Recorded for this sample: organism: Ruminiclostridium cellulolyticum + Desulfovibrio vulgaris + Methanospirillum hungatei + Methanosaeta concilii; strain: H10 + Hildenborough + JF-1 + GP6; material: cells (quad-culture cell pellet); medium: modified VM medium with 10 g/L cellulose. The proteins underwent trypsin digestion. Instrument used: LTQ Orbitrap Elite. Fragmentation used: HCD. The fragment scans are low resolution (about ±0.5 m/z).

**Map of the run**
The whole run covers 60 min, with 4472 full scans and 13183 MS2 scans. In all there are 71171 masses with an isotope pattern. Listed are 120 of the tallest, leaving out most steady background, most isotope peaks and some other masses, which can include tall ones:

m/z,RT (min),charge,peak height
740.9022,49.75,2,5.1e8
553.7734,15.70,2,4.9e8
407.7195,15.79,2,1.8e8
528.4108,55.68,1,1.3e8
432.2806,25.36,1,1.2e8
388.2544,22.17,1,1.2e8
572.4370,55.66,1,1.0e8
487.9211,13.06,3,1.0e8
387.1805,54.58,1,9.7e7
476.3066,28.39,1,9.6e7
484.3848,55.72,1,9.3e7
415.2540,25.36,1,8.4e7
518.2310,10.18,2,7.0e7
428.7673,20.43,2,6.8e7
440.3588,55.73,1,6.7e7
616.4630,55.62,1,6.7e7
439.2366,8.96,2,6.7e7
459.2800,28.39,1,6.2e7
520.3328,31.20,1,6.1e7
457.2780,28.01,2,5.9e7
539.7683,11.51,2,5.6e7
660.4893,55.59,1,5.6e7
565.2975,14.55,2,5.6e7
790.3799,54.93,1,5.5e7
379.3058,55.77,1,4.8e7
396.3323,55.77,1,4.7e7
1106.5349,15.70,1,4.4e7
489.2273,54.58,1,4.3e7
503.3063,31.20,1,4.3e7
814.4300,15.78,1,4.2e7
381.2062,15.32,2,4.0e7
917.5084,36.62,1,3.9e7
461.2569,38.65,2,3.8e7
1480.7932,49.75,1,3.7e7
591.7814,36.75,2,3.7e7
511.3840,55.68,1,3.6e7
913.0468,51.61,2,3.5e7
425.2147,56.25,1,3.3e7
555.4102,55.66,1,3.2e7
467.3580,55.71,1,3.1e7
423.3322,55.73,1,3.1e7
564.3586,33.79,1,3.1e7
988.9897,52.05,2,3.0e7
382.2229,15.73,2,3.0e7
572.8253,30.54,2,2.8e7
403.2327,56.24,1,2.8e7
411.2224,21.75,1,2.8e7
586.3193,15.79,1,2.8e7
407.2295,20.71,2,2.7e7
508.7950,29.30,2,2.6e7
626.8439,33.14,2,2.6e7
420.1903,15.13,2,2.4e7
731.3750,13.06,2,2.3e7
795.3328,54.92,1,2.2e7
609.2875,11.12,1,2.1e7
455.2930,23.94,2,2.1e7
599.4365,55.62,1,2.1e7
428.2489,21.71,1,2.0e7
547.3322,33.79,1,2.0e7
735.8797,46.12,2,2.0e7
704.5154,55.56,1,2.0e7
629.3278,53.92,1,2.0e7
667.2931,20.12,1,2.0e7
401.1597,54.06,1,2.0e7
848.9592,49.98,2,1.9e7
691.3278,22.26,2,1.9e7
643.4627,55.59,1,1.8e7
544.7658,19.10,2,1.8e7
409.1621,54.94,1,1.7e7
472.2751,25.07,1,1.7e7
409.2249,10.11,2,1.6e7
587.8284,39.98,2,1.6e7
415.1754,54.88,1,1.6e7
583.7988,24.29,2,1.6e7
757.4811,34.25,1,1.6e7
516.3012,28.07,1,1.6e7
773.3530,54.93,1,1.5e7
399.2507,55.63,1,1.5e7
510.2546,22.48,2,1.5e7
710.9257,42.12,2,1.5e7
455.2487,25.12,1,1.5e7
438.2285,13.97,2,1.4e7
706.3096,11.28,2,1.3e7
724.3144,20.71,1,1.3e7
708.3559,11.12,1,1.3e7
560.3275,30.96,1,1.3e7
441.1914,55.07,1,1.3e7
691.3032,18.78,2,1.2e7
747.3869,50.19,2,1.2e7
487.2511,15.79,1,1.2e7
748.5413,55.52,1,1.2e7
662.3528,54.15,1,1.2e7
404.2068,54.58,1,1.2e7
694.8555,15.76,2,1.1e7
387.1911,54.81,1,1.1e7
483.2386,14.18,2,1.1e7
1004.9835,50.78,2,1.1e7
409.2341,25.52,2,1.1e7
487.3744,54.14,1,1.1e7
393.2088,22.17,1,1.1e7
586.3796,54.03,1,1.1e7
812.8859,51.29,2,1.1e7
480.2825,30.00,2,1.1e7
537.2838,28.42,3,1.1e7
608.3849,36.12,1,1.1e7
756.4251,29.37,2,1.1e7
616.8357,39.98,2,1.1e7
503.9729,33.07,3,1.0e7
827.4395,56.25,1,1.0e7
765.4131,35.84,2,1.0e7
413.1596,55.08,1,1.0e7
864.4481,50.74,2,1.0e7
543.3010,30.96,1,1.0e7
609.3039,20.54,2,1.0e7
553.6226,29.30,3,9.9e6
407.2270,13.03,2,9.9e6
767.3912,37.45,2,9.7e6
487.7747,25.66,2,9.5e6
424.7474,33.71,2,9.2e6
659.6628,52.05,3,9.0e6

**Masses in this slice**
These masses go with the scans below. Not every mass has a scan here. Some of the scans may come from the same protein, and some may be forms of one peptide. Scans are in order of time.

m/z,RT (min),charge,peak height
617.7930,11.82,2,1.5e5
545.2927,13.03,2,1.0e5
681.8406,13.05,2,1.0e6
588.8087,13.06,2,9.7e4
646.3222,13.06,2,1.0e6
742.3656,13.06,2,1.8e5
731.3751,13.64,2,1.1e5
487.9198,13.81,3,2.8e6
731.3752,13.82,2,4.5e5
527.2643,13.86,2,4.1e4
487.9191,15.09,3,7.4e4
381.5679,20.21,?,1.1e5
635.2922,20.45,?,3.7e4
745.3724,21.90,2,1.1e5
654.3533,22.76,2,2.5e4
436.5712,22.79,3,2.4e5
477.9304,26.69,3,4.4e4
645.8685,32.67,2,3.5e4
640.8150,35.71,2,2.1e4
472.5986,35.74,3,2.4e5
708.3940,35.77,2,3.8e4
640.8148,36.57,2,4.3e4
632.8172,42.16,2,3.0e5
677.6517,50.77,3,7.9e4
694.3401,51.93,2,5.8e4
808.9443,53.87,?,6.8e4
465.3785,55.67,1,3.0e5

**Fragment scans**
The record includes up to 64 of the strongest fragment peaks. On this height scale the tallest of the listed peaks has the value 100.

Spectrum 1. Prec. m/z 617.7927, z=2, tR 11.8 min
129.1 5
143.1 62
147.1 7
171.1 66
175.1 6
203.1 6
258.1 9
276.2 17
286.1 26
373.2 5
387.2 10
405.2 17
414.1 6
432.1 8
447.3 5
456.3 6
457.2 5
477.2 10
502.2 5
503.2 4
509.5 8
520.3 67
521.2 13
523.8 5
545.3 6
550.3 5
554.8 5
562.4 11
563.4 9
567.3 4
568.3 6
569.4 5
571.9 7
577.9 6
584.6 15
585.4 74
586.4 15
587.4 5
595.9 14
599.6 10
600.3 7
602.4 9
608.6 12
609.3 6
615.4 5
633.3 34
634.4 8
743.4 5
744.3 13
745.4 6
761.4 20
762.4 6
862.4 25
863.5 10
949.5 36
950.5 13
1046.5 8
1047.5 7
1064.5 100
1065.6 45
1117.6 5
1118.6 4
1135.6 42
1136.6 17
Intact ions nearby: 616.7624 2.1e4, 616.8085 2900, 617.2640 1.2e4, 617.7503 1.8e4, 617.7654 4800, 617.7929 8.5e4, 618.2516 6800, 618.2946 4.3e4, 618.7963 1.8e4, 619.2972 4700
Candidate: VADSTQIDEEK
Reliability: confident
Protein: Uncharacterized protein (Ccel_3122, B8I087)
Fragment ions: 147.1 = y1+; 276.2 = y2+; 405.2 = y3+; 520.3 = y4+; 633.3 = y5+; 761.4 = y6+; 862.4 = y7+; 949.5 = y8+; 1064.5 = y9+; 1135.6 = y10+; 568.3 = y10++; 171.1 = b2+; 286.1 = b3+; 373.2 = b4+; 602.4 = b6+; 129.1 = y1-H2O+; 387.2 = y3-H2O+; 502.2 = y4-H2O+; 615.4 = y5-H2O+; 743.4 = y6-H2O+; 744.3 = y6-NH3+; 1046.5 = y9-H2O+; 1117.6 = y10-H2O+; 456.3 = b5-H2O+; 143.1 = a2+; 258.1 = a3+ or y2-H2O+; 608.6 = precursor-H2O++; 521.2 = y4+ iso1; 634.4 = y5+ iso1; 745.4 = y6-NH3+ iso1; 762.4 = y6+ iso1; 863.5 = y7+ iso1; 950.5 = y8+ iso1; 1065.6 = y9+ iso1; 1136.6 = y10+ iso1

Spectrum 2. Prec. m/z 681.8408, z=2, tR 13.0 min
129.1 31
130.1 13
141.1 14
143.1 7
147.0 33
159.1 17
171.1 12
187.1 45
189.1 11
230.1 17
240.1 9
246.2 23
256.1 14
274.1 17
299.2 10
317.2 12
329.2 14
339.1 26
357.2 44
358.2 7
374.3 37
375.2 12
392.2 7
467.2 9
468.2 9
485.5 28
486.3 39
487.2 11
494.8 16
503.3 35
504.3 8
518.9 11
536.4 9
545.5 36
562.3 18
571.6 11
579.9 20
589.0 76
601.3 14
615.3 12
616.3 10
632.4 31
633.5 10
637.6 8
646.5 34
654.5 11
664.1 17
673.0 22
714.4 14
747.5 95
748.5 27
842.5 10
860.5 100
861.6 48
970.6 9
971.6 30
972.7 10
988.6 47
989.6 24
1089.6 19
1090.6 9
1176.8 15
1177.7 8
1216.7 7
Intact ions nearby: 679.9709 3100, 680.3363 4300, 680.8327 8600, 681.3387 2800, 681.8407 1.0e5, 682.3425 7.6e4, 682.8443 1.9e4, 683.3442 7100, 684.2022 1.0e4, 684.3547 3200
Candidate: ADSTQIDEEKVK
Reliability: confident
Protein: Uncharacterized protein (Ccel_3122, B8I087)
Fragment ions: 147.0 = y1+; 374.3 = y3+; 632.4 = y5+; 747.5 = y6+; 860.5 = y7+; 988.6 = y8+; 494.8 = y8++; 1089.6 = y9+; 545.5 = y9++; 1176.8 = y10+; 589.0 = y10++; 646.5 = y11++; 187.1 = b2+; 274.1 = b3+; 1216.7 = b11+; 129.1 = y1-H2O+; 615.3 = y5-NH3+; 970.6 = y8-H2O+; 637.6 = y11-H2O++; 256.1 = b3-H2O+; 357.2 = b4-H2O+; 714.4 = b7-NH3+; 159.1 = a2+; 246.2 = y2+ or a3+; 503.3 = b5+ or y4+; 842.5 = b8-H2O+ or y7-H2O+; 971.6 = y8-NH3+ or b9-H2O+; 673.0 = precursor-H2O++; 358.2 = b4-H2O+ iso1; 633.5 = y5+ iso1; 748.5 = y6+ iso1; 861.6 = y7+ iso1; 1090.6 = y9+ iso1; 1177.7 = y10+ iso1

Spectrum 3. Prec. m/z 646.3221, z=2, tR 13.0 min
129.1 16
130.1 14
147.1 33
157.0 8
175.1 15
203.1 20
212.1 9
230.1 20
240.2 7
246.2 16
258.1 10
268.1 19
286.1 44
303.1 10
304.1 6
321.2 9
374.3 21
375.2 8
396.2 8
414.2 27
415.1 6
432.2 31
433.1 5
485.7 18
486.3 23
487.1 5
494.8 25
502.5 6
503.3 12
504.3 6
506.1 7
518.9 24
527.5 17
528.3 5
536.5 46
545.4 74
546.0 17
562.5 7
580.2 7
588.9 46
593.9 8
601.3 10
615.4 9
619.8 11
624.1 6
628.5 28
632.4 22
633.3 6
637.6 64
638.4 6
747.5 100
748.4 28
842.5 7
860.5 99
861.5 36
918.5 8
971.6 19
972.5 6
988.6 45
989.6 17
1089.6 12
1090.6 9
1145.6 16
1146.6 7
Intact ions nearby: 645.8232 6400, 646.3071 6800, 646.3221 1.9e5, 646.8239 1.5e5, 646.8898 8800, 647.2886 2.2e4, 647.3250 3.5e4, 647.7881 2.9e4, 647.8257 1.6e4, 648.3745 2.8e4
Against scan 2, this peptide measures about 71.04 Da lighter. The two peak together, so the shorter may have broken off the longer in the ion source. Recurring here: that scan's y3+, y5+, y6+, y7+, y8+, y8++, y9+ and y10++. Shifted by that mass: scan 2's b3+ to 203.1 (b2+ here), b11+ to 1145.6 (b10+ here).
Candidate: DSTQIDEEKVK
Reliability: confident
Protein: Uncharacterized protein (Ccel_3122, B8I087)
Fragment ions: 147.1 = y1+; 246.2 = y2+; 374.3 = y3+; 503.3 = y4+; 632.4 = y5+; 747.5 = y6+; 860.5 = y7+; 988.6 = y8+; 494.8 = y8++; 1089.6 = y9+; 588.9 = y10++; 203.1 = b2+; 304.1 = b3+; 432.2 = b4+; 918.5 = b8+; 1145.6 = b10+; 129.1 = y1-H2O+; 486.3 = y4-NH3+; 615.4 = y5-NH3+; 842.5 = y7-H2O+; 971.6 = y8-NH3+; 286.1 = b3-H2O+; 414.2 = b4-H2O+; 528.3 = b5-NH3+; 175.1 = a2+; 545.4 = y9++ or b5+; 637.6 = precursor-H2O++; 375.2 = y3+ iso1; 433.1 = b4+ iso1; 633.3 = y5+ iso1; 748.4 = y6+ iso1; 861.5 = y7+ iso1; 972.5 = y8-NH3+ iso1; 989.6 = y8+ iso1; 1090.6 = y9+ iso1; 1146.6 = b10+ iso1

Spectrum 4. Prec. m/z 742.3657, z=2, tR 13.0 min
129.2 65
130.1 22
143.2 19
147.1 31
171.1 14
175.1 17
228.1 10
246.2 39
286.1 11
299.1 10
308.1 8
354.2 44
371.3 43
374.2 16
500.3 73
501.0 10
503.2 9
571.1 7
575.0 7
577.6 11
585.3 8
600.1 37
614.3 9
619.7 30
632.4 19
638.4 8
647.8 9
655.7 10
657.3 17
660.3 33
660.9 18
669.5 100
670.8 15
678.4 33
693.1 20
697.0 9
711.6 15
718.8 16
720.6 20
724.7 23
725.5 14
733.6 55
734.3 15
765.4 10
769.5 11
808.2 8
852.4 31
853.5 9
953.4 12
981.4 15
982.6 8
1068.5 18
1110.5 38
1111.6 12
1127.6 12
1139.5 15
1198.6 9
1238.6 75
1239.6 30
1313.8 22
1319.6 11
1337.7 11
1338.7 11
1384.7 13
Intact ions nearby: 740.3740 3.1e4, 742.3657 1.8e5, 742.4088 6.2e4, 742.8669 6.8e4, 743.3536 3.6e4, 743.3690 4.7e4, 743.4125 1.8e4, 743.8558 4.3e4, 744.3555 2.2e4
Compared with scan 2, the neutral mass is about 121.05 Da heavier. The two peak together, so the shorter may have broken off the longer in the ion source. Recurring here: that scan's y1+, y3+ and y5+. Moved by the same mass: that scan's b11+ to 1337.7 (b12+ here).
Candidate: VADSTQIDEEKVK and a sodium ion in place of a proton (+21.982 Da), position not fixed by the fragments
Reliability: probable
Protein: Uncharacterized protein (Ccel_3122, B8I087)
Fragment ions: 147.1 = y1+; 246.2 = y2+; 374.2 = y3+; 503.2 = y4+; 632.4 = y5+; 769.5 = y6+; 1111.6 = y9+; 1198.6 = y10+; 600.1 = y10++; 1313.8 = y11+; 657.3 = y11++; 1384.7 = y12+; 693.1 = y12++; 171.1 = b2+; 286.1 = b3+; 852.4 = b8+; 981.4 = b9+; 1110.5 = b10+; 1238.6 = b11+; 1337.7 = b12+; 669.5 = b12++; 129.2 = y1-H2O+; 228.1 = y2-H2O+; 585.3 = b6-NH3+; 1319.6 = b12-H2O+; 143.2 = a2+; 953.4 = a9+; 733.6 = precursor-H2O++; 853.5 = b8+ iso1; 1239.6 = b11+ iso1; 1338.7 = b12+ iso1

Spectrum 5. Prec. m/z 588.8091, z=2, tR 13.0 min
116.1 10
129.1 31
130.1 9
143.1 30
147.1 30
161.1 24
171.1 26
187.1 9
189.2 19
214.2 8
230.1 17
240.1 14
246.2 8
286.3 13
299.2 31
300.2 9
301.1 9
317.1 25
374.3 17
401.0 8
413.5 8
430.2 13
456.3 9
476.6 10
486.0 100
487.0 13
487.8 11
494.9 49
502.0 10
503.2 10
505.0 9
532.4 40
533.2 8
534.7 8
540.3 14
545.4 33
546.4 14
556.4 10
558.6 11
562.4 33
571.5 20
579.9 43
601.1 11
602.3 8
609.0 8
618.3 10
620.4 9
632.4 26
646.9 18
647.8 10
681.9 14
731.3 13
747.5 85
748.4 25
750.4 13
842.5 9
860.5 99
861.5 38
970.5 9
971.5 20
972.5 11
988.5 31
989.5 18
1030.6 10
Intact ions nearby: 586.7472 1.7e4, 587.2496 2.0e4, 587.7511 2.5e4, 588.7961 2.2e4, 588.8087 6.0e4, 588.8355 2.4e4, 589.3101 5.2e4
Against scan 3, the neutral mass is about 115.03 Da lighter. The two peak together, so the shorter may have broken off the longer in the ion source. The peaks in common include that scan's y1+, y2+, y3+, y5+, y6+, y7+, y8+ and y8++. Shifted by that mass: scan 3's b3+ to 189.2 (b2+ here), b4+ to 317.1 (b3+ here), b10+ to 1030.6 (b9+ here).
Candidate: STQIDEEKVK
Reliability: confident
Protein: Uncharacterized protein (Ccel_3122, B8I087)
Fragment ions: 147.1 = y1+; 246.2 = y2+; 374.3 = y3+; 632.4 = y5+; 747.5 = y6+; 860.5 = y7+; 988.5 = y8+; 494.9 = y8++; 189.2 = b2+; 317.1 = b3+; 430.2 = b4+; 1030.6 = b9+; 129.1 = y1-H2O+; 970.5 = y8-H2O+; 971.5 = y8-NH3+; 171.1 = b2-H2O+; 299.2 = b3-H2O+; 161.1 = a2+; 545.4 = b5+ or y9++; 579.9 = precursor-H2O++; 748.4 = y6+ iso1; 861.5 = y7+ iso1; 972.5 = y8-NH3+ iso1; 989.5 = y8+ iso1

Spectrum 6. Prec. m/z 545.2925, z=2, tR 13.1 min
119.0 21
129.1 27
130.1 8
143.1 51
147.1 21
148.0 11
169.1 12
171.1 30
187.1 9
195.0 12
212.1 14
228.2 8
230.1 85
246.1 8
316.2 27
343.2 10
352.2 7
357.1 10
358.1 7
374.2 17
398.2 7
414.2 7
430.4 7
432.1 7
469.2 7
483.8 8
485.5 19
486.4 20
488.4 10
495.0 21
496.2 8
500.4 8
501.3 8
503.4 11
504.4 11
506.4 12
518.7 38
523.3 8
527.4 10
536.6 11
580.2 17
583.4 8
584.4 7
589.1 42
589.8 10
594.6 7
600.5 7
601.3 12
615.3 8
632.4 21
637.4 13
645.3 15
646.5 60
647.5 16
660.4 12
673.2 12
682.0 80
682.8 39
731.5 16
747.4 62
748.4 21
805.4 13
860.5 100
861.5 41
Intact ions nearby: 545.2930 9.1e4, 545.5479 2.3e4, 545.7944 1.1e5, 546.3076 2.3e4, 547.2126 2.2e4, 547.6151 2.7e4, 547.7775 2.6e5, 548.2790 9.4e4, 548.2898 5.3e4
Compared with scan 5, this peptide measures about 87.03 Da lighter. The two peak together, so the shorter may have broken off the longer in the ion source. Recurring here: scan 5's y1+, y2+, y5+, y6+, y7+ and y8++. Shifted by that mass: scan 5's b3+ to 230.1 (b2+ here), b4+ to 343.2 (b3+ here).
Candidate: TQIDEEKVK
Reliability: confident
Protein: Uncharacterized protein (Ccel_3122, B8I087)
Fragment ions: 147.1 = y1+; 246.1 = y2+; 503.4 = y4+; 632.4 = y5+; 747.4 = y6+; 860.5 = y7+; 495.0 = y8++; 230.1 = b2+; 343.2 = b3+; 129.1 = y1-H2O+; 228.2 = y2-H2O+; 615.3 = y5-NH3+; 212.1 = b2-H2O+; 374.2 = y3+ or y6++; 748.4 = y6+ iso1; 861.5 = y7+ iso1

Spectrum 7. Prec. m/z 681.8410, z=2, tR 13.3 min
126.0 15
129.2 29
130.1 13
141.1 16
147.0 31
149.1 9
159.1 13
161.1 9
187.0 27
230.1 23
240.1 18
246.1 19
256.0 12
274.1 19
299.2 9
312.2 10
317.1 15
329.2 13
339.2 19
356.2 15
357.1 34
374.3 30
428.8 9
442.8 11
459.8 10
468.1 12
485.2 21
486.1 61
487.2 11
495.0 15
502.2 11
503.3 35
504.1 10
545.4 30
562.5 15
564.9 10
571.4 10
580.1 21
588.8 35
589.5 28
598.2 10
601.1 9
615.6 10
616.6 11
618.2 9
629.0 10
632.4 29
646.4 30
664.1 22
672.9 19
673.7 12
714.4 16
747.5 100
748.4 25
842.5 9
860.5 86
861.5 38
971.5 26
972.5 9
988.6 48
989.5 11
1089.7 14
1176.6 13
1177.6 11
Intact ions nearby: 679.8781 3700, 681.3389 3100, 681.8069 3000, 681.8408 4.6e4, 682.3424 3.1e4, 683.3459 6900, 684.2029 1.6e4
Same precursor as scan 2 and at about the same time. The peaks in common include that scan's y7+, y8+, y8++, y9+, y9++, y10+, y10++ and y11++.
Candidate: ADSTQIDEEKVK
Reliability: confident
Protein: Uncharacterized protein (Ccel_3122, B8I087)
Fragment ions: 147.0 = y1+; 374.3 = y3+; 632.4 = y5+; 747.5 = y6+; 860.5 = y7+; 988.6 = y8+; 495.0 = y8++; 1089.7 = y9+; 545.4 = y9++; 1176.6 = y10+; 588.8 = y10++; 646.4 = y11++; 274.1 = b3+; 129.2 = y1-H2O+; 357.1 = b4-H2O+; 714.4 = b7-NH3+; 159.1 = a2+; 246.1 = a3+; 503.3 = b5+ or y4+; 842.5 = y7-H2O+ or b8-H2O+; 971.5 = y8-NH3+ or b9-H2O+; 672.9 = precursor-H2O++; 748.4 = y6+ iso1; 861.5 = y7+ iso1; 1177.6 = y10+ iso1

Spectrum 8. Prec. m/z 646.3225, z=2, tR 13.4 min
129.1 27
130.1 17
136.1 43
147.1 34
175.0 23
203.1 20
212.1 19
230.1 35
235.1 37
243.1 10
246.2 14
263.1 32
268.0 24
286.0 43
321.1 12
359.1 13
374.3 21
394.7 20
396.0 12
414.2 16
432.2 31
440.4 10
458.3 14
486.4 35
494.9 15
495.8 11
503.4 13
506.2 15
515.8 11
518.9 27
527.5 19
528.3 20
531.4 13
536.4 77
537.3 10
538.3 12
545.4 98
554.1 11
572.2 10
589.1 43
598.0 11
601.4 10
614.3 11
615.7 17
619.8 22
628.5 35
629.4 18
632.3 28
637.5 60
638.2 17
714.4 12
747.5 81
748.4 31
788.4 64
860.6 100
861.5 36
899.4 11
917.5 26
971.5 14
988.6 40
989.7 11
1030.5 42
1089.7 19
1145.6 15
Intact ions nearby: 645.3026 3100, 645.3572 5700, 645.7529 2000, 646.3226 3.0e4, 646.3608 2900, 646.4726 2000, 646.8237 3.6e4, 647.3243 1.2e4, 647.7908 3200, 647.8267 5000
Same precursor as scan 3 and at about the same time. Shared peaks include that scan's y4+, y5+, y6+, y7+, y8+, y8++, y9+ and y10++.
Candidate: DSTQIDEEKVK
Reliability: confident
Protein: Uncharacterized protein (Ccel_3122, B8I087)
Fragment ions: 147.1 = y1+; 246.2 = y2+; 374.3 = y3+; 503.4 = y4+; 632.3 = y5+; 747.5 = y6+; 860.6 = y7+; 988.6 = y8+; 494.9 = y8++; 1089.7 = y9+; 589.1 = y10++; 203.1 = b2+; 432.2 = b4+; 1145.6 = b10+; 129.1 = y1-H2O+; 414.2 = b4-H2O+; 528.3 = b5-NH3+; 545.4 = b5+ or y9++; 637.5 = precursor-H2O++; 748.4 = y6+ iso1; 861.5 = y7+ iso1; 989.7 = y8+ iso1

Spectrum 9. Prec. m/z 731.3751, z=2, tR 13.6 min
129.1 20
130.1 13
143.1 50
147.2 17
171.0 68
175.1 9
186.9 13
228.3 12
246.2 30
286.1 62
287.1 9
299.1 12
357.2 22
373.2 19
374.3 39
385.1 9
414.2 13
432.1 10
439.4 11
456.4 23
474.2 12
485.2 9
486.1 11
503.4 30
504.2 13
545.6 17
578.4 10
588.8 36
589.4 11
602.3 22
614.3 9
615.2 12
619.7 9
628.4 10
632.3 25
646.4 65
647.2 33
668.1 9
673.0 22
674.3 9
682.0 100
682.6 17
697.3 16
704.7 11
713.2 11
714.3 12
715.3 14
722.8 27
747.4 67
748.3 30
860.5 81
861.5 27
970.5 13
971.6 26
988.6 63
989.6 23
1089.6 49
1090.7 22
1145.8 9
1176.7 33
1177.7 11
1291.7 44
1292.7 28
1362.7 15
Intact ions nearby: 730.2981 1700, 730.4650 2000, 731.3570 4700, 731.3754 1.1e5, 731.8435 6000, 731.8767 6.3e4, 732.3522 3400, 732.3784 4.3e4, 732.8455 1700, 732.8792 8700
Relative to scan 4, this peptide measures about 21.98 Da lighter. Recurring here: scan 4's b2+, b3+, y1+, y2+, y3+, y4+ and y5+. Shifted by that mass, divided by the ion's charge: scan 4's y6+ to 747.4, y9+ to 1089.6, y10+ to 1176.7, y10++ to 588.8, y11+ to 1291.7.
Candidate: VADSTQIDEEKVK
Reliability: confident
Protein: Uncharacterized protein (Ccel_3122, B8I087)
Fragment ions: 147.2 = y1+; 246.2 = y2+; 374.3 = y3+; 503.4 = y4+; 632.3 = y5+; 747.4 = y6+; 860.5 = y7+; 988.6 = y8+; 1089.6 = y9+; 1176.7 = y10+; 588.8 = y10++; 1291.7 = y11+; 646.4 = y11++; 1362.7 = y12+; 682.0 = y12++; 171.0 = b2+; 286.1 = b3+; 373.2 = b4+; 474.2 = b5+; 602.3 = b6+; 715.3 = b7+; 129.1 = y1-H2O+; 228.3 = y2-H2O+; 614.3 = y5-H2O+; 971.6 = y8-NH3+; 697.3 = b7-H2O+; 143.1 = a2+; 504.2 = y4+ iso1; 748.3 = y6+ iso1; 861.5 = y7+ iso1; 989.6 = y8+ iso1; 1090.7 = y9+ iso1; 1177.7 = y10+ iso1; 1292.7 = y11+ iso1

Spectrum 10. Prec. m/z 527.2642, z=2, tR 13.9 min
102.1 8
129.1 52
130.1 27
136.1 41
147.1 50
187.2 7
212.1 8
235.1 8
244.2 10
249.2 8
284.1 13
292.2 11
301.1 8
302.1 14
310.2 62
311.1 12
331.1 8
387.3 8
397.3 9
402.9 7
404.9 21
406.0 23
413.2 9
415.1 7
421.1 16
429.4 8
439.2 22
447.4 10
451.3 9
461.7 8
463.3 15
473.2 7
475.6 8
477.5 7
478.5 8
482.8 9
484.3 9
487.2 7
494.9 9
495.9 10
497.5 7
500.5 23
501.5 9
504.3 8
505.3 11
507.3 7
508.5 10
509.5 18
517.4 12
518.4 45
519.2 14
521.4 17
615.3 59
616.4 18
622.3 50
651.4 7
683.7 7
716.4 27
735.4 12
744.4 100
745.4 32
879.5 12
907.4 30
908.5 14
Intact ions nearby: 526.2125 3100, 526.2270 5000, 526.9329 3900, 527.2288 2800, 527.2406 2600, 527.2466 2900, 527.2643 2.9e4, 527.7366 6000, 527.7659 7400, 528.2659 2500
Candidate: RTELDEYK
Reliability: confident
Protein: DNA gyrase subunit A (gyrA, B8I2A6)
Fragment ions: 147.1 = y1+; 310.2 = y2+; 439.2 = y3+; 387.3 = b3+; 615.3 = b5+; 744.4 = b6+; 907.4 = b7+; 292.2 = y2-H2O+; 129.1 = a1+; 518.4 = precursor-H2O++; 136.1 = imm. Y; 616.4 = b5+ iso1; 745.4 = b6+ iso1; 908.5 = b7+ iso1

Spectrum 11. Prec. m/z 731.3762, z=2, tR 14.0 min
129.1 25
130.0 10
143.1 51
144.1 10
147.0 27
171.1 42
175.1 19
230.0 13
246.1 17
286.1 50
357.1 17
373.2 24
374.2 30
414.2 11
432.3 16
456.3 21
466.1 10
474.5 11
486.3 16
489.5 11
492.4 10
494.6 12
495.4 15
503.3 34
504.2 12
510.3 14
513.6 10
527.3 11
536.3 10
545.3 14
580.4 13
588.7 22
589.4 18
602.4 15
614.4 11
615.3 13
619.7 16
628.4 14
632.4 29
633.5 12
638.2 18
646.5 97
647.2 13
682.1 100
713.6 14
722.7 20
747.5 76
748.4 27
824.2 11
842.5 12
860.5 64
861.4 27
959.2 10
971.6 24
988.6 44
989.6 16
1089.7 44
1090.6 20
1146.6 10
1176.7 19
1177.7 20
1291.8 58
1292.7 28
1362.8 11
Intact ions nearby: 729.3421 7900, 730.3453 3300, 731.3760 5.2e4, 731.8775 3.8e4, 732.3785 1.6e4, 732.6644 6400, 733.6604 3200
The same precursor as scan 9 and at about the same time. The peaks in common include scan 9's y7+, y8+, y9+, y10+, y11+, y11++, y12+ and y12++.
Candidate: VADSTQIDEEKVK
Reliability: confident
Protein: Uncharacterized protein (Ccel_3122, B8I087)
Fragment ions: 147.0 = y1+; 246.1 = y2+; 374.2 = y3+; 503.3 = y4+; 632.4 = y5+; 747.5 = y6+; 860.5 = y7+; 988.6 = y8+; 1089.7 = y9+; 545.3 = y9++; 1176.7 = y10+; 1291.8 = y11+; 646.5 = y11++; 1362.8 = y12+; 682.1 = y12++; 171.1 = b2+; 286.1 = b3+; 373.2 = b4+; 474.5 = b5+; 602.4 = b6+; 129.1 = y1-H2O+; 614.4 = y5-H2O+; 615.3 = y5-NH3+; 842.5 = y7-H2O+; 971.6 = y8-NH3+; 456.3 = b5-H2O+; 143.1 = a2+; 722.7 = precursor-H2O++; 504.2 = y4+ iso1; 633.5 = y5+ iso1; 748.4 = y6+ iso1; 861.4 = y7+ iso1; 989.6 = y8+ iso1; 1090.6 = y9+ iso1; 1292.7 = y11+ iso1

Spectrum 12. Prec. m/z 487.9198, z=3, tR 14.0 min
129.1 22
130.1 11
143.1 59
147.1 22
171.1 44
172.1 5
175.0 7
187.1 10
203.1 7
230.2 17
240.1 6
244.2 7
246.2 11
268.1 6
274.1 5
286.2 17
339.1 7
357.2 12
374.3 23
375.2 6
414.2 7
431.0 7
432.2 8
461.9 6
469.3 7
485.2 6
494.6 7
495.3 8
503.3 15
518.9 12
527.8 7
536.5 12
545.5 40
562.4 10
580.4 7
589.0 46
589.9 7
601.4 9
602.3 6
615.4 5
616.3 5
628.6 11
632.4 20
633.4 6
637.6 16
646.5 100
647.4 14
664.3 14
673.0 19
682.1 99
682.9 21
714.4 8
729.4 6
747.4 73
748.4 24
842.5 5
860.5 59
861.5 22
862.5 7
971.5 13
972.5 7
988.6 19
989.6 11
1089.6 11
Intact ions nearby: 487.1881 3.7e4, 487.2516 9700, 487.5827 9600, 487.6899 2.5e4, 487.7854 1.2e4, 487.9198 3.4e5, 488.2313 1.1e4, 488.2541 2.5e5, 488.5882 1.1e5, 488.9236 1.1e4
The same neutral mass as scan 11, in a different charge state and at about the same time. Recurring here: scan 11's y5+, y6+, y7+, y8+, y9+, y9++, y11++ and y12++.
Candidate: VADSTQIDEEKVK
Reliability: confident
Protein: Uncharacterized protein (Ccel_3122, B8I087)
Fragment ions: 147.1 = y1+; 246.2 = y2+; 374.3 = y3+; 503.3 = y4+; 632.4 = y5+; 747.4 = y6+; 860.5 = y7+; 431.0 = y7++; 988.6 = y8+; 1089.6 = y9+; 545.5 = y9++; 589.0 = y10++; 646.5 = y11++; 682.1 = y12++; 171.1 = b2+; 286.2 = b3+; 129.1 = y1-H2O+; 615.4 = y5-NH3+; 729.4 = y6-H2O+; 842.5 = y7-H2O+; 971.5 = y8-NH3+; 637.6 = y11-H2O++; 673.0 = y12-H2O++; 268.1 = b3-H2O+; 143.1 = a2+; 536.5 = y9-H2O++ or b10-NH3++; 375.2 = y3+ iso1; 633.4 = y5+ iso1; 748.4 = y6+ iso1; 861.5 = y7+ iso1; 972.5 = y8-NH3+ iso1; 989.6 = y8+ iso1

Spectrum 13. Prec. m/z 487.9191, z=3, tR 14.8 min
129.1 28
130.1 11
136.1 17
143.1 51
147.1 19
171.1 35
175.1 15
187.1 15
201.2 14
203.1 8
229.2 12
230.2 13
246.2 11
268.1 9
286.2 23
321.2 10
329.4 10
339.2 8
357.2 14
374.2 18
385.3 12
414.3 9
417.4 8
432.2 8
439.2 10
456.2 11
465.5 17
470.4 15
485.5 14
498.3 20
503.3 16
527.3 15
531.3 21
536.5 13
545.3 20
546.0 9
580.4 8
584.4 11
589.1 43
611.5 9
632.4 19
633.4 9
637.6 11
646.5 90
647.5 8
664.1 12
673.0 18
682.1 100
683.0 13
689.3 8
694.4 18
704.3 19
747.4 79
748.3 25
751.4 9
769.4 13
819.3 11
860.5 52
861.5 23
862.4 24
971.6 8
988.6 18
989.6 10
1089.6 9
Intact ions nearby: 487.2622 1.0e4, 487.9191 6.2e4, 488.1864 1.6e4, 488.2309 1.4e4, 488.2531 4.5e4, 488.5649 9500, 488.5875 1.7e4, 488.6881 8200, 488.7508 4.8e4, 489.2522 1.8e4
Same neutral mass as scan 9, in a different charge state. Shared peaks include scan 9's y5+, y6+, y7+, y8+, y9+, y10++, y11++ and y12++.
Candidate: VADSTQIDEEKVK
Reliability: confident
Protein: Uncharacterized protein (Ccel_3122, B8I087)
Fragment ions: 147.1 = y1+; 246.2 = y2+; 503.3 = y4+; 632.4 = y5+; 747.4 = y6+; 860.5 = y7+; 988.6 = y8+; 1089.6 = y9+; 589.1 = y10++; 646.5 = y11++; 682.1 = y12++; 171.1 = b2+; 286.2 = b3+; 129.1 = y1-H2O+; 229.2 = y2-NH3+; 268.1 = b3-H2O+; 456.2 = b5-H2O+; 143.1 = a2+; 374.2 = y3+ or y6++; 633.4 = y5+ iso1; 748.3 = y6+ iso1; 861.5 = y7+ iso1; 989.6 = y8+ iso1

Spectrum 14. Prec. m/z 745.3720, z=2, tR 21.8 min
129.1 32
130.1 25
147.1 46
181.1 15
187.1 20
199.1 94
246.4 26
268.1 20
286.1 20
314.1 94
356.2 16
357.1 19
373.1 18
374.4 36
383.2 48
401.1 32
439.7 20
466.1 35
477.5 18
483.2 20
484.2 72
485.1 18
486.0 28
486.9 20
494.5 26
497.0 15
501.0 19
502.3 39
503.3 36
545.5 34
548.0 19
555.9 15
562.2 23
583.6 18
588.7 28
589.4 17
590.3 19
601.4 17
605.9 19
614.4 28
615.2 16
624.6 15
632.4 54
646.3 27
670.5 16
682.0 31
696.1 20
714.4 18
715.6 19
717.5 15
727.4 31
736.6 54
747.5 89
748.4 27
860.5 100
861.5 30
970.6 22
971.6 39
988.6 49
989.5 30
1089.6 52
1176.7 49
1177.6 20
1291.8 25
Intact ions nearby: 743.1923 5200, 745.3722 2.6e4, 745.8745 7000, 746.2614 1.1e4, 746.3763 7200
Compared with scan 11, the neutral mass is about 27.99 Da heavier. Recurring here: that scan's y7+, y8+, y9+, y9++, y10+, y11+, y11++ and y12++. Moved by the same mass: scan 11's b2+ to 199.1, b3+ to 314.1, b4+ to 401.1, b5+ to 502.3.
Candidate: [Formyl]-VADSTQIDEEKVK
Reliability: probable
Protein: Uncharacterized protein (Ccel_3122, B8I087)
Fragment ions: 147.1 = y1+; 632.4 = y5+; 747.5 = y6+; 860.5 = y7+; 988.6 = y8+; 1089.6 = y9+; 545.5 = y9++; 1176.7 = y10+; 1291.8 = y11+; 646.3 = y11++; 682.0 = y12++; 199.1 = b2+; 314.1 = b3+; 401.1 = b4+; 502.3 = b5+; 129.1 = y1-H2O+; 356.2 = y3-H2O+; 181.1 = b2-H2O+; 383.2 = b4-H2O+; 484.2 = b5-H2O+; 286.1 = a3+; 373.1 = a4+; 374.4 = y3+ or y6++; 736.6 = precursor-H2O++; 485.1 = b5-H2O+ iso1; 748.4 = y6+ iso1; 861.5 = y7+ iso1; 989.5 = y8+ iso1; 1177.6 = y10+ iso1

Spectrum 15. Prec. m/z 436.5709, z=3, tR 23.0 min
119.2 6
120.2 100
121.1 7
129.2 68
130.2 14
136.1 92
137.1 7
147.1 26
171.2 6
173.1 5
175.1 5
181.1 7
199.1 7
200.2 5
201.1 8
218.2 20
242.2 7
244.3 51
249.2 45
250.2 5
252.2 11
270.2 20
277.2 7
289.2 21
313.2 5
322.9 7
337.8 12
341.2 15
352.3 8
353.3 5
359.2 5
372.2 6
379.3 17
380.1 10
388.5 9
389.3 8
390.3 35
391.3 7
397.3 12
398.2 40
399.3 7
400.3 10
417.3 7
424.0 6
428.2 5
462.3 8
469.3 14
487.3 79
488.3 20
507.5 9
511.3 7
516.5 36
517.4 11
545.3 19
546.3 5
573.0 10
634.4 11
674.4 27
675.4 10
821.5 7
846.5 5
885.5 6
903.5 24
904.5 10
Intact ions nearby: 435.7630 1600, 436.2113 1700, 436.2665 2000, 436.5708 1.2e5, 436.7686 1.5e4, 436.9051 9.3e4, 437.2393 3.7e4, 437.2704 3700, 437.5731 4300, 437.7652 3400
Candidate: YIKGPDFPTAAK
Reliability: confident
Protein: DNA gyrase subunit A (gyrA, B8I2A6)
Fragment ions: 147.1 = y1+; 218.2 = y2+; 289.2 = y3+; 390.3 = y4+; 487.3 = y5+; 244.3 = y5++; 634.4 = y6+; 846.5 = y8+; 424.0 = y8++; 903.5 = y9+; 516.5 = y10++; 573.0 = y11++; 277.2 = b2+; 462.3 = b4+; 674.4 = b6+; 337.8 = b6++; 821.5 = b7+; 129.2 = y1-H2O+; 201.1 = y2-NH3+; 372.2 = y4-H2O+; 469.3 = y5-H2O+; 885.5 = y9-H2O+; 507.5 = y10-H2O++; 249.2 = a2+; 120.2 = imm. F; 136.1 = imm. Y; 391.3 = y4+ iso1; 488.3 = y5+ iso1; 675.4 = b6+ iso1; 904.5 = y9+ iso1

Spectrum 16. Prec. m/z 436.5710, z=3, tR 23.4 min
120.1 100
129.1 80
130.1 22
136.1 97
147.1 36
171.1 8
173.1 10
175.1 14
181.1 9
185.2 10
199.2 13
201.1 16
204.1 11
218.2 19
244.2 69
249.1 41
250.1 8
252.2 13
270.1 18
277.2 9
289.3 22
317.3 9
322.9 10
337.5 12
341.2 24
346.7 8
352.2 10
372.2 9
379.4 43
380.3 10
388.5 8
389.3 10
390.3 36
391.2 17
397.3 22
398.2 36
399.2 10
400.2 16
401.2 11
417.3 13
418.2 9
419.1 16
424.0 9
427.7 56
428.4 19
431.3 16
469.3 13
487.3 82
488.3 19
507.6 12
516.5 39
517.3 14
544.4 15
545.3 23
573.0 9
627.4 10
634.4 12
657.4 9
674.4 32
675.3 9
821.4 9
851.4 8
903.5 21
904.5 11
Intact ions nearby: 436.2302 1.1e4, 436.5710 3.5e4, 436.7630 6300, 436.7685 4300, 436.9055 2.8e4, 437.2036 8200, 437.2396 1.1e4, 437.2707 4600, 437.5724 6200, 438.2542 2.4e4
Same precursor as scan 15 and at about the same time. The peaks in common include scan 15's y3+, y4+, y5+, y5++, y6+, y8++, y9+ and y10++.
Candidate: YIKGPDFPTAAK
Reliability: confident
Protein: DNA gyrase subunit A (gyrA, B8I2A6)
Fragment ions: 147.1 = y1+; 218.2 = y2+; 289.3 = y3+; 390.3 = y4+; 487.3 = y5+; 244.2 = y5++; 634.4 = y6+; 424.0 = y8++; 903.5 = y9+; 516.5 = y10++; 277.2 = b2+; 674.4 = b6+; 821.4 = b7+; 129.1 = y1-H2O+; 201.1 = y2-NH3+; 469.3 = y5-H2O+; 249.1 = a2+; 120.1 = imm. F; 136.1 = imm. Y; 488.3 = y5+ iso1; 675.3 = b6+ iso1; 904.5 = y9+ iso1

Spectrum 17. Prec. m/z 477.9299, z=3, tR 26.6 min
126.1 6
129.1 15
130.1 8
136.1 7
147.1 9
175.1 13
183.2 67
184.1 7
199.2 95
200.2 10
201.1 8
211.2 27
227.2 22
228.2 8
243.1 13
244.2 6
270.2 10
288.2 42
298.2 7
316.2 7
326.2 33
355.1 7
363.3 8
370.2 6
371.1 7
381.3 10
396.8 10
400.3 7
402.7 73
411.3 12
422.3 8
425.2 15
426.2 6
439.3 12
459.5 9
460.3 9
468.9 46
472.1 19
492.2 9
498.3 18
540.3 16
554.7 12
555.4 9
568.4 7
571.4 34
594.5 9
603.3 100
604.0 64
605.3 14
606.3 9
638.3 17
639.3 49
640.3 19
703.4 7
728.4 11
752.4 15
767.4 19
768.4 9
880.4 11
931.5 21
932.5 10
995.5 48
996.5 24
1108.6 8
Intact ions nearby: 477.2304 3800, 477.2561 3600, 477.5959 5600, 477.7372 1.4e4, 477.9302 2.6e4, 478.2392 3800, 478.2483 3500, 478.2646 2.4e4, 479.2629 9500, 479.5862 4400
Candidate: IIPIDIESEM[Oxidation]KK
Reliability: confident
Protein: DNA gyrase subunit A (gyrA, B8I2A6)
Fragment ions: 147.1 = y1+; 422.3 = y3+; 638.3 = y5+; 767.4 = y6+; 880.4 = y7+; 995.5 = y8+; 498.3 = y8++; 1108.6 = y9+; 554.7 = y9++; 603.3 = y10++; 402.7 = y10+++; 227.2 = b2+; 129.1 = y1-H2O+; 594.5 = y10-H2O++; 199.2 = a2+; 472.1 = precursor-H2O+++; 768.4 = y6+ iso1; 996.5 = y8+ iso1

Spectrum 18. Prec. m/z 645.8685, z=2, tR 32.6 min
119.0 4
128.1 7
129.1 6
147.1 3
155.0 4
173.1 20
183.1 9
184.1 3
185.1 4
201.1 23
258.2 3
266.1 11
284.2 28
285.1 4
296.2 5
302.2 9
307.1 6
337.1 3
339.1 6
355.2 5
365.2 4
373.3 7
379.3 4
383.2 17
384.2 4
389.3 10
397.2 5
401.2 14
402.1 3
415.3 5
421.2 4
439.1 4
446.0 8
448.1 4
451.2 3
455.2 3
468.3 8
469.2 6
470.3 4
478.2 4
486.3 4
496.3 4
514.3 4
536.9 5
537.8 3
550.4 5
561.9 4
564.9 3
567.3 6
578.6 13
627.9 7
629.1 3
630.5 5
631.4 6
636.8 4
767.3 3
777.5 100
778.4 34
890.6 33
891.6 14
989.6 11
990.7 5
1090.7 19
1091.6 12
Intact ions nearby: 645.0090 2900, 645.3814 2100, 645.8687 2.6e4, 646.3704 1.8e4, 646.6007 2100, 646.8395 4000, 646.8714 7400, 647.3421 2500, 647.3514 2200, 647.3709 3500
Candidate: VTTVIPIQEYK
Reliability: confident
Protein: DNA gyrase subunit A (gyrA, B8I2A6)
Fragment ions: 147.1 = y1+; 439.1 = y3+; 567.3 = y4+; 777.5 = y6+; 389.3 = y6++; 890.6 = y7+; 989.6 = y8+; 1090.7 = y9+; 201.1 = b2+; 302.2 = b3+; 401.2 = b4+; 514.3 = b5+; 421.2 = y3-H2O+; 183.1 = b2-H2O+; 284.2 = b3-H2O+; 383.2 = b4-H2O+; 173.1 = a2+; 373.3 = a4+; 402.1 = b4+ iso1; 778.4 = y6+ iso1; 891.6 = y7+ iso1; 990.7 = y8+ iso1; 1091.6 = y9+ iso1

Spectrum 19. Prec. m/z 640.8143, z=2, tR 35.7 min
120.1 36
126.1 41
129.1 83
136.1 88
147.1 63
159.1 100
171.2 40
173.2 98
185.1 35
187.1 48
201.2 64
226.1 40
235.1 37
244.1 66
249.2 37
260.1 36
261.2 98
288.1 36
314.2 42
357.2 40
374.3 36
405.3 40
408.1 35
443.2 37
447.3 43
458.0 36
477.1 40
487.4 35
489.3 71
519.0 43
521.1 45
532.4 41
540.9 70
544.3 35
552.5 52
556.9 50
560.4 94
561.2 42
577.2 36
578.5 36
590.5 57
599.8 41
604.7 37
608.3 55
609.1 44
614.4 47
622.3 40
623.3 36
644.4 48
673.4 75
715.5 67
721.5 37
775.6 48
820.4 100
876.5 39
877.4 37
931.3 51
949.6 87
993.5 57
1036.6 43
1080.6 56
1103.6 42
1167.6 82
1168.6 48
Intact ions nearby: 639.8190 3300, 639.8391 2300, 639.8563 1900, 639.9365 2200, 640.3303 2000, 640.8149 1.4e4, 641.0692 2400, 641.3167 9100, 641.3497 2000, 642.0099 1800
Candidate: ISMEM[Oxidation]LADINK
Reliability: confident
Protein: DNA gyrase subunit A (gyrA, B8I2A6)
Fragment ions: 147.1 = y1+; 261.2 = y2+; 374.3 = y3+; 489.3 = y4+; 560.4 = y5+; 673.4 = y6+; 820.4 = y7+; 949.6 = y8+; 1080.6 = y9+; 540.9 = y9++; 1167.6 = y10+; 201.2 = b2+; 608.3 = b5+; 129.1 = y1-H2O+; 314.2 = b3-H2O+; 173.2 = a2+; 561.2 = y5+ iso1; 1168.6 = y10+ iso1

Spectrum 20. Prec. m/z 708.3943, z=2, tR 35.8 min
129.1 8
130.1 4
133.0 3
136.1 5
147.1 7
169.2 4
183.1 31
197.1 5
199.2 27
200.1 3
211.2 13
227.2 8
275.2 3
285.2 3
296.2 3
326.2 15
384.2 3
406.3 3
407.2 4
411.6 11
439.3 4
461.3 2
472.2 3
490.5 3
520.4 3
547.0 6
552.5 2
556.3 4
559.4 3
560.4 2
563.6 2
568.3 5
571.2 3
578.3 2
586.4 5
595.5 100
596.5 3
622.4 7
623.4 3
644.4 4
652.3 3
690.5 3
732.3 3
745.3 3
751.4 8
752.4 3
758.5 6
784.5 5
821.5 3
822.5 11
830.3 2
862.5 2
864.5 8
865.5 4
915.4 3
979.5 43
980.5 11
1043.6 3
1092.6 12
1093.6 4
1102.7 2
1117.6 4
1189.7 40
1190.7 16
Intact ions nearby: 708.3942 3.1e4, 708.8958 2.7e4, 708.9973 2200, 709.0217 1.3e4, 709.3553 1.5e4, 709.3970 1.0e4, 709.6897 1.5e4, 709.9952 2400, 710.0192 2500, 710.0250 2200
Relative to scan 17, this peptide measures about 15.99 Da lighter. Recurring here: that scan's b2+ and y1+. Shifted by that mass: that scan's y3+ to 406.3, y5+ to 622.4, y6+ to 751.4, y7+ to 864.5, y8+ to 979.5.
Candidate: IIPIDIESEMKK
Reliability: confident
Protein: DNA gyrase subunit A (gyrA, B8I2A6)
Fragment ions: 147.1 = y1+; 275.2 = y2+; 406.3 = y3+; 622.4 = y5+; 751.4 = y6+; 864.5 = y7+; 979.5 = y8+; 1092.6 = y9+; 547.0 = y9++; 1189.7 = y10+; 595.5 = y10++; 227.2 = b2+; 129.1 = y1-H2O+; 199.2 = a2+; 623.4 = y5+ iso1; 752.4 = y6+ iso1; 865.5 = y7+ iso1; 980.5 = y8+ iso1; 1093.6 = y9+ iso1; 1190.7 = y10+ iso1

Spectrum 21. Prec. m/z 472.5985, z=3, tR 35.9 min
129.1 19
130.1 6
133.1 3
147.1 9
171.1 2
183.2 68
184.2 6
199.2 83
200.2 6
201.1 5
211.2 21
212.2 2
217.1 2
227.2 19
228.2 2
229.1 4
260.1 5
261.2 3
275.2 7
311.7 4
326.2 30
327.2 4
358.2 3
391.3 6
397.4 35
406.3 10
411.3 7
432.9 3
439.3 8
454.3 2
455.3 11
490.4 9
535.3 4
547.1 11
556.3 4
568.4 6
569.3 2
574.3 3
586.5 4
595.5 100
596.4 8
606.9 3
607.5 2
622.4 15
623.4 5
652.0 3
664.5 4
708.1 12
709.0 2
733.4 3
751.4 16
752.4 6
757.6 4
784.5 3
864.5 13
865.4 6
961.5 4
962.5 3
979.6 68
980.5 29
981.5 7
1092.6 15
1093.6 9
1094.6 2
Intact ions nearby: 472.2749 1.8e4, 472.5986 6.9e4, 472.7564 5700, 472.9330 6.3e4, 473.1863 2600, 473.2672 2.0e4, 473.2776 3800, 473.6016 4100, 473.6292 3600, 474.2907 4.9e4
The same neutral mass as scan 20, in a different charge state and at about the same time. The peaks in common include that scan's y3+, y5+, y6+, y7+, y8+, y9+, y9++ and y10++.
Candidate: IIPIDIESEMKK
Reliability: confident
Protein: DNA gyrase subunit A (gyrA, B8I2A6)
Fragment ions: 147.1 = y1+; 275.2 = y2+; 406.3 = y3+; 535.3 = y4+; 622.4 = y5+; 311.7 = y5++; 751.4 = y6+; 864.5 = y7+; 979.6 = y8+; 490.4 = y8++; 1092.6 = y9+; 547.1 = y9++; 595.5 = y10++; 397.4 = y10+++; 652.0 = y11++; 227.2 = b2+; 129.1 = y1-H2O+; 961.5 = y8-H2O+; 199.2 = a2+; 623.4 = y5+ iso1; 752.4 = y6+ iso1; 865.4 = y7+ iso1; 980.5 = y8+ iso1; 1093.6 = y9+ iso1

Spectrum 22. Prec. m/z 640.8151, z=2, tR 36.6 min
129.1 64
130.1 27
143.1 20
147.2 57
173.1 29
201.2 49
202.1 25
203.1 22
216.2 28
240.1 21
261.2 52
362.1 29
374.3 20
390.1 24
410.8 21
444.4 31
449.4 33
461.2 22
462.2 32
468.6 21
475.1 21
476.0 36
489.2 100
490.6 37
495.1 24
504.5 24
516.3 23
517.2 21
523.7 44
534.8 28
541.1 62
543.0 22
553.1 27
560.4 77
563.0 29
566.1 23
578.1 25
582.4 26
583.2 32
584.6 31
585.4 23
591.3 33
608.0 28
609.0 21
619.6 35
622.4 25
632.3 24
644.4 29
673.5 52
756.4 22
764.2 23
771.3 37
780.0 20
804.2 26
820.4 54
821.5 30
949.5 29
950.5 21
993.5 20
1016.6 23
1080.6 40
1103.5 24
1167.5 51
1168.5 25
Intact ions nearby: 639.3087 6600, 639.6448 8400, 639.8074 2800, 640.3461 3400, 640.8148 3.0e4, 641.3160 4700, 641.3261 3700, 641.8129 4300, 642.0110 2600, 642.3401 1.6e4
The same precursor as scan 19. The peaks in common include scan 19's y4+, y5+, y6+, y7+, y8+, y9+, y9++ and y10+.
Candidate: ISMEM[Oxidation]LADINK
Reliability: confident
Protein: DNA gyrase subunit A (gyrA, B8I2A6)
Fragment ions: 147.2 = y1+; 261.2 = y2+; 374.3 = y3+; 489.2 = y4+; 560.4 = y5+; 673.5 = y6+; 820.4 = y7+; 410.8 = y7++; 949.5 = y8+; 1080.6 = y9+; 541.1 = y9++; 1167.5 = y10+; 584.6 = y10++; 201.2 = b2+; 461.2 = b4+; 129.1 = y1-H2O+; 173.1 = a2+; 821.5 = y7+ iso1; 950.5 = y8+ iso1; 1168.5 = y10+ iso1

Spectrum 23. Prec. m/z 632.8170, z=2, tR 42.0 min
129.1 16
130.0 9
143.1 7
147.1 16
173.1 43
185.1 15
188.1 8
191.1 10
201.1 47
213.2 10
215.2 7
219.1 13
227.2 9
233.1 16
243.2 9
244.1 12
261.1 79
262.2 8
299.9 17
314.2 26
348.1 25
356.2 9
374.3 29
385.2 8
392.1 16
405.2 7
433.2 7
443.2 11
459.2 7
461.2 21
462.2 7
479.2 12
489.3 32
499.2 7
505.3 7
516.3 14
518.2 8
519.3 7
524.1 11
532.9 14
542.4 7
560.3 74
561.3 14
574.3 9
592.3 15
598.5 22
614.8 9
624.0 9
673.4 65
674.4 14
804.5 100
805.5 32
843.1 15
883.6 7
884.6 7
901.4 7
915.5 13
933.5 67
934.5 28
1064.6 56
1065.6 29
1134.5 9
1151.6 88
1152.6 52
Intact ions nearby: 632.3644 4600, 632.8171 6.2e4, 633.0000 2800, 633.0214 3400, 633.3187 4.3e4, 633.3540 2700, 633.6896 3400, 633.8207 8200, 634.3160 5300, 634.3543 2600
Compared with scan 19, this peptide measures about 15.99 Da lighter. Shared peaks include that scan's b2+, y1+, y2+, y3+, y4+, y5+ and y6+. Shifted by that mass, divided by the ion's charge: that scan's b5+ to 592.3, y7+ to 804.5, y8+ to 933.5, y9+ to 1064.6, y9++ to 532.9.
Candidate: ISMEMLADINK
Reliability: confident
Protein: DNA gyrase subunit A (gyrA, B8I2A6)
Fragment ions: 147.1 = y1+; 261.1 = y2+; 374.3 = y3+; 489.3 = y4+; 560.3 = y5+; 673.4 = y6+; 804.5 = y7+; 933.5 = y8+; 1064.6 = y9+; 532.9 = y9++; 1151.6 = y10+; 201.1 = b2+; 461.2 = b4+; 592.3 = b5+; 129.1 = y1-H2O+; 243.2 = y2-H2O+; 244.1 = y2-NH3+; 356.2 = y3-H2O+; 542.4 = y5-H2O+; 915.5 = y8-H2O+; 1134.5 = y10-NH3+; 314.2 = b3-H2O+; 443.2 = b4-H2O+; 574.3 = b5-H2O+; 173.1 = a2+; 433.2 = a4+; 624.0 = precursor-H2O++; 462.2 = b4+ iso1; 561.3 = y5+ iso1; 674.4 = y6+ iso1; 805.5 = y7+ iso1; 934.5 = y8+ iso1; 1065.6 = y9+ iso1; 1152.6 = y10+ iso1

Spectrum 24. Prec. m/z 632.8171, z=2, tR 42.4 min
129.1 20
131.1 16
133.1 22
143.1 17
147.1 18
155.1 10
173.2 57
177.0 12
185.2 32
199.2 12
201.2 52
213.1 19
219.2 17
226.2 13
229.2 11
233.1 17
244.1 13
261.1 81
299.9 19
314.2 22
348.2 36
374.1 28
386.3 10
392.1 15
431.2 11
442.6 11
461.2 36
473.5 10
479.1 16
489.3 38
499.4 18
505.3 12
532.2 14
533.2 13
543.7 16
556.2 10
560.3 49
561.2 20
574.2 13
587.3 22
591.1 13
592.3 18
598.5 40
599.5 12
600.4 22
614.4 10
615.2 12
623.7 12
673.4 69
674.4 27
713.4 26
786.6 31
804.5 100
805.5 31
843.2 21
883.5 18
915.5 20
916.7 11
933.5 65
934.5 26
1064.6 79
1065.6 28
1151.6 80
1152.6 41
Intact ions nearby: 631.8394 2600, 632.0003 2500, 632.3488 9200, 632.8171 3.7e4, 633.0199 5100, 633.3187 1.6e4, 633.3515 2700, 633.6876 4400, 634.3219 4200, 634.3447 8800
Same precursor as scan 23 and at about the same time. Recurring here: scan 23's y2+, y4+, y5+, y6+, y7+, y8+, y9+ and y10+.
Candidate: ISMEMLADINK
Reliability: confident
Protein: DNA gyrase subunit A (gyrA, B8I2A6)
Fragment ions: 147.1 = y1+; 261.1 = y2+; 489.3 = y4+; 560.3 = y5+; 673.4 = y6+; 804.5 = y7+; 933.5 = y8+; 1064.6 = y9+; 1151.6 = y10+; 201.2 = b2+; 461.2 = b4+; 592.3 = b5+; 129.1 = y1-H2O+; 915.5 = y8-H2O+; 314.2 = b3-H2O+; 173.2 = a2+; 623.7 = precursor-H2O++; 561.2 = y5+ iso1; 674.4 = y6+ iso1; 805.5 = y7+ iso1; 916.7 = y8-H2O+ iso1; 934.5 = y8+ iso1; 1065.6 = y9+ iso1; 1152.6 = y10+ iso1

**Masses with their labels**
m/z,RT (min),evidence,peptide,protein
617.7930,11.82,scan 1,VADSTQIDEEK,Uncharacterized protein (B8I087)
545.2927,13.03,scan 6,TQIDEEKVK,Uncharacterized protein (B8I087)
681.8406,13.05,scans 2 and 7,ADSTQIDEEKVK,Uncharacterized protein (B8I087)
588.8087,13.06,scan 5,STQIDEEKVK,Uncharacterized protein (B8I087)
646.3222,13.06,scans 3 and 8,DSTQIDEEKVK,Uncharacterized protein (B8I087)
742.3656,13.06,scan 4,"VADSTQIDEEKVK plus a sodium ion in place of a proton (+21.982 Da), site not determined",Uncharacterized protein (B8I087)
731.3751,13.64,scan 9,VADSTQIDEEKVK,Uncharacterized protein (B8I087)
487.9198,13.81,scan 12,VADSTQIDEEKVK,Uncharacterized protein (B8I087)
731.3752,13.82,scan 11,VADSTQIDEEKVK,Uncharacterized protein (B8I087)
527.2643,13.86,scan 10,RTELDEYK,gyrA
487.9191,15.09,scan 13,VADSTQIDEEKVK,Uncharacterized protein (B8I087)
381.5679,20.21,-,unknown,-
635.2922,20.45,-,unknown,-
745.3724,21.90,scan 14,[Formyl]-VADSTQIDEEKVK,Uncharacterized protein (B8I087)
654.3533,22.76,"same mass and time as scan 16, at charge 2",YIKGPDFPTAAK,gyrA
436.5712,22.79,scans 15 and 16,YIKGPDFPTAAK,gyrA
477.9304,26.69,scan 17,IIPIDIESEM[Oxidation]KK,gyrA
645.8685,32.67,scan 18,VTTVIPIQEYK,gyrA
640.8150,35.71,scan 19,ISMEM[Oxidation]LADINK,gyrA
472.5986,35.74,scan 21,IIPIDIESEMKK,gyrA
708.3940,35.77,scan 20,IIPIDIESEMKK,gyrA
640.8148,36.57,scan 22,ISMEM[Oxidation]LADINK,gyrA
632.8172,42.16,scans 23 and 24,ISMEMLADINK,gyrA
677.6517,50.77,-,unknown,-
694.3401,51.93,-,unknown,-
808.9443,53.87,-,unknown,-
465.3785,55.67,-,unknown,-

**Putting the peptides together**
- Scans 1, 2, 3, 4, 5, 6, 7, 8, 9, 11, 12, 13 and 14: 6 peptides of Uncharacterized protein (Ccel_3122, B8I087). These scans cover residues 42-54 of its 189 residues.
- Scans 10, 15, 16, 17, 18, 19, 20, 21, 22, 23 and 24: 5 peptides of DNA gyrase subunit A (gyrA, B8I2A6). These scans cover residues 10-21, 132-142, 213-224, 604-614 and 728-735 of its 840 residues.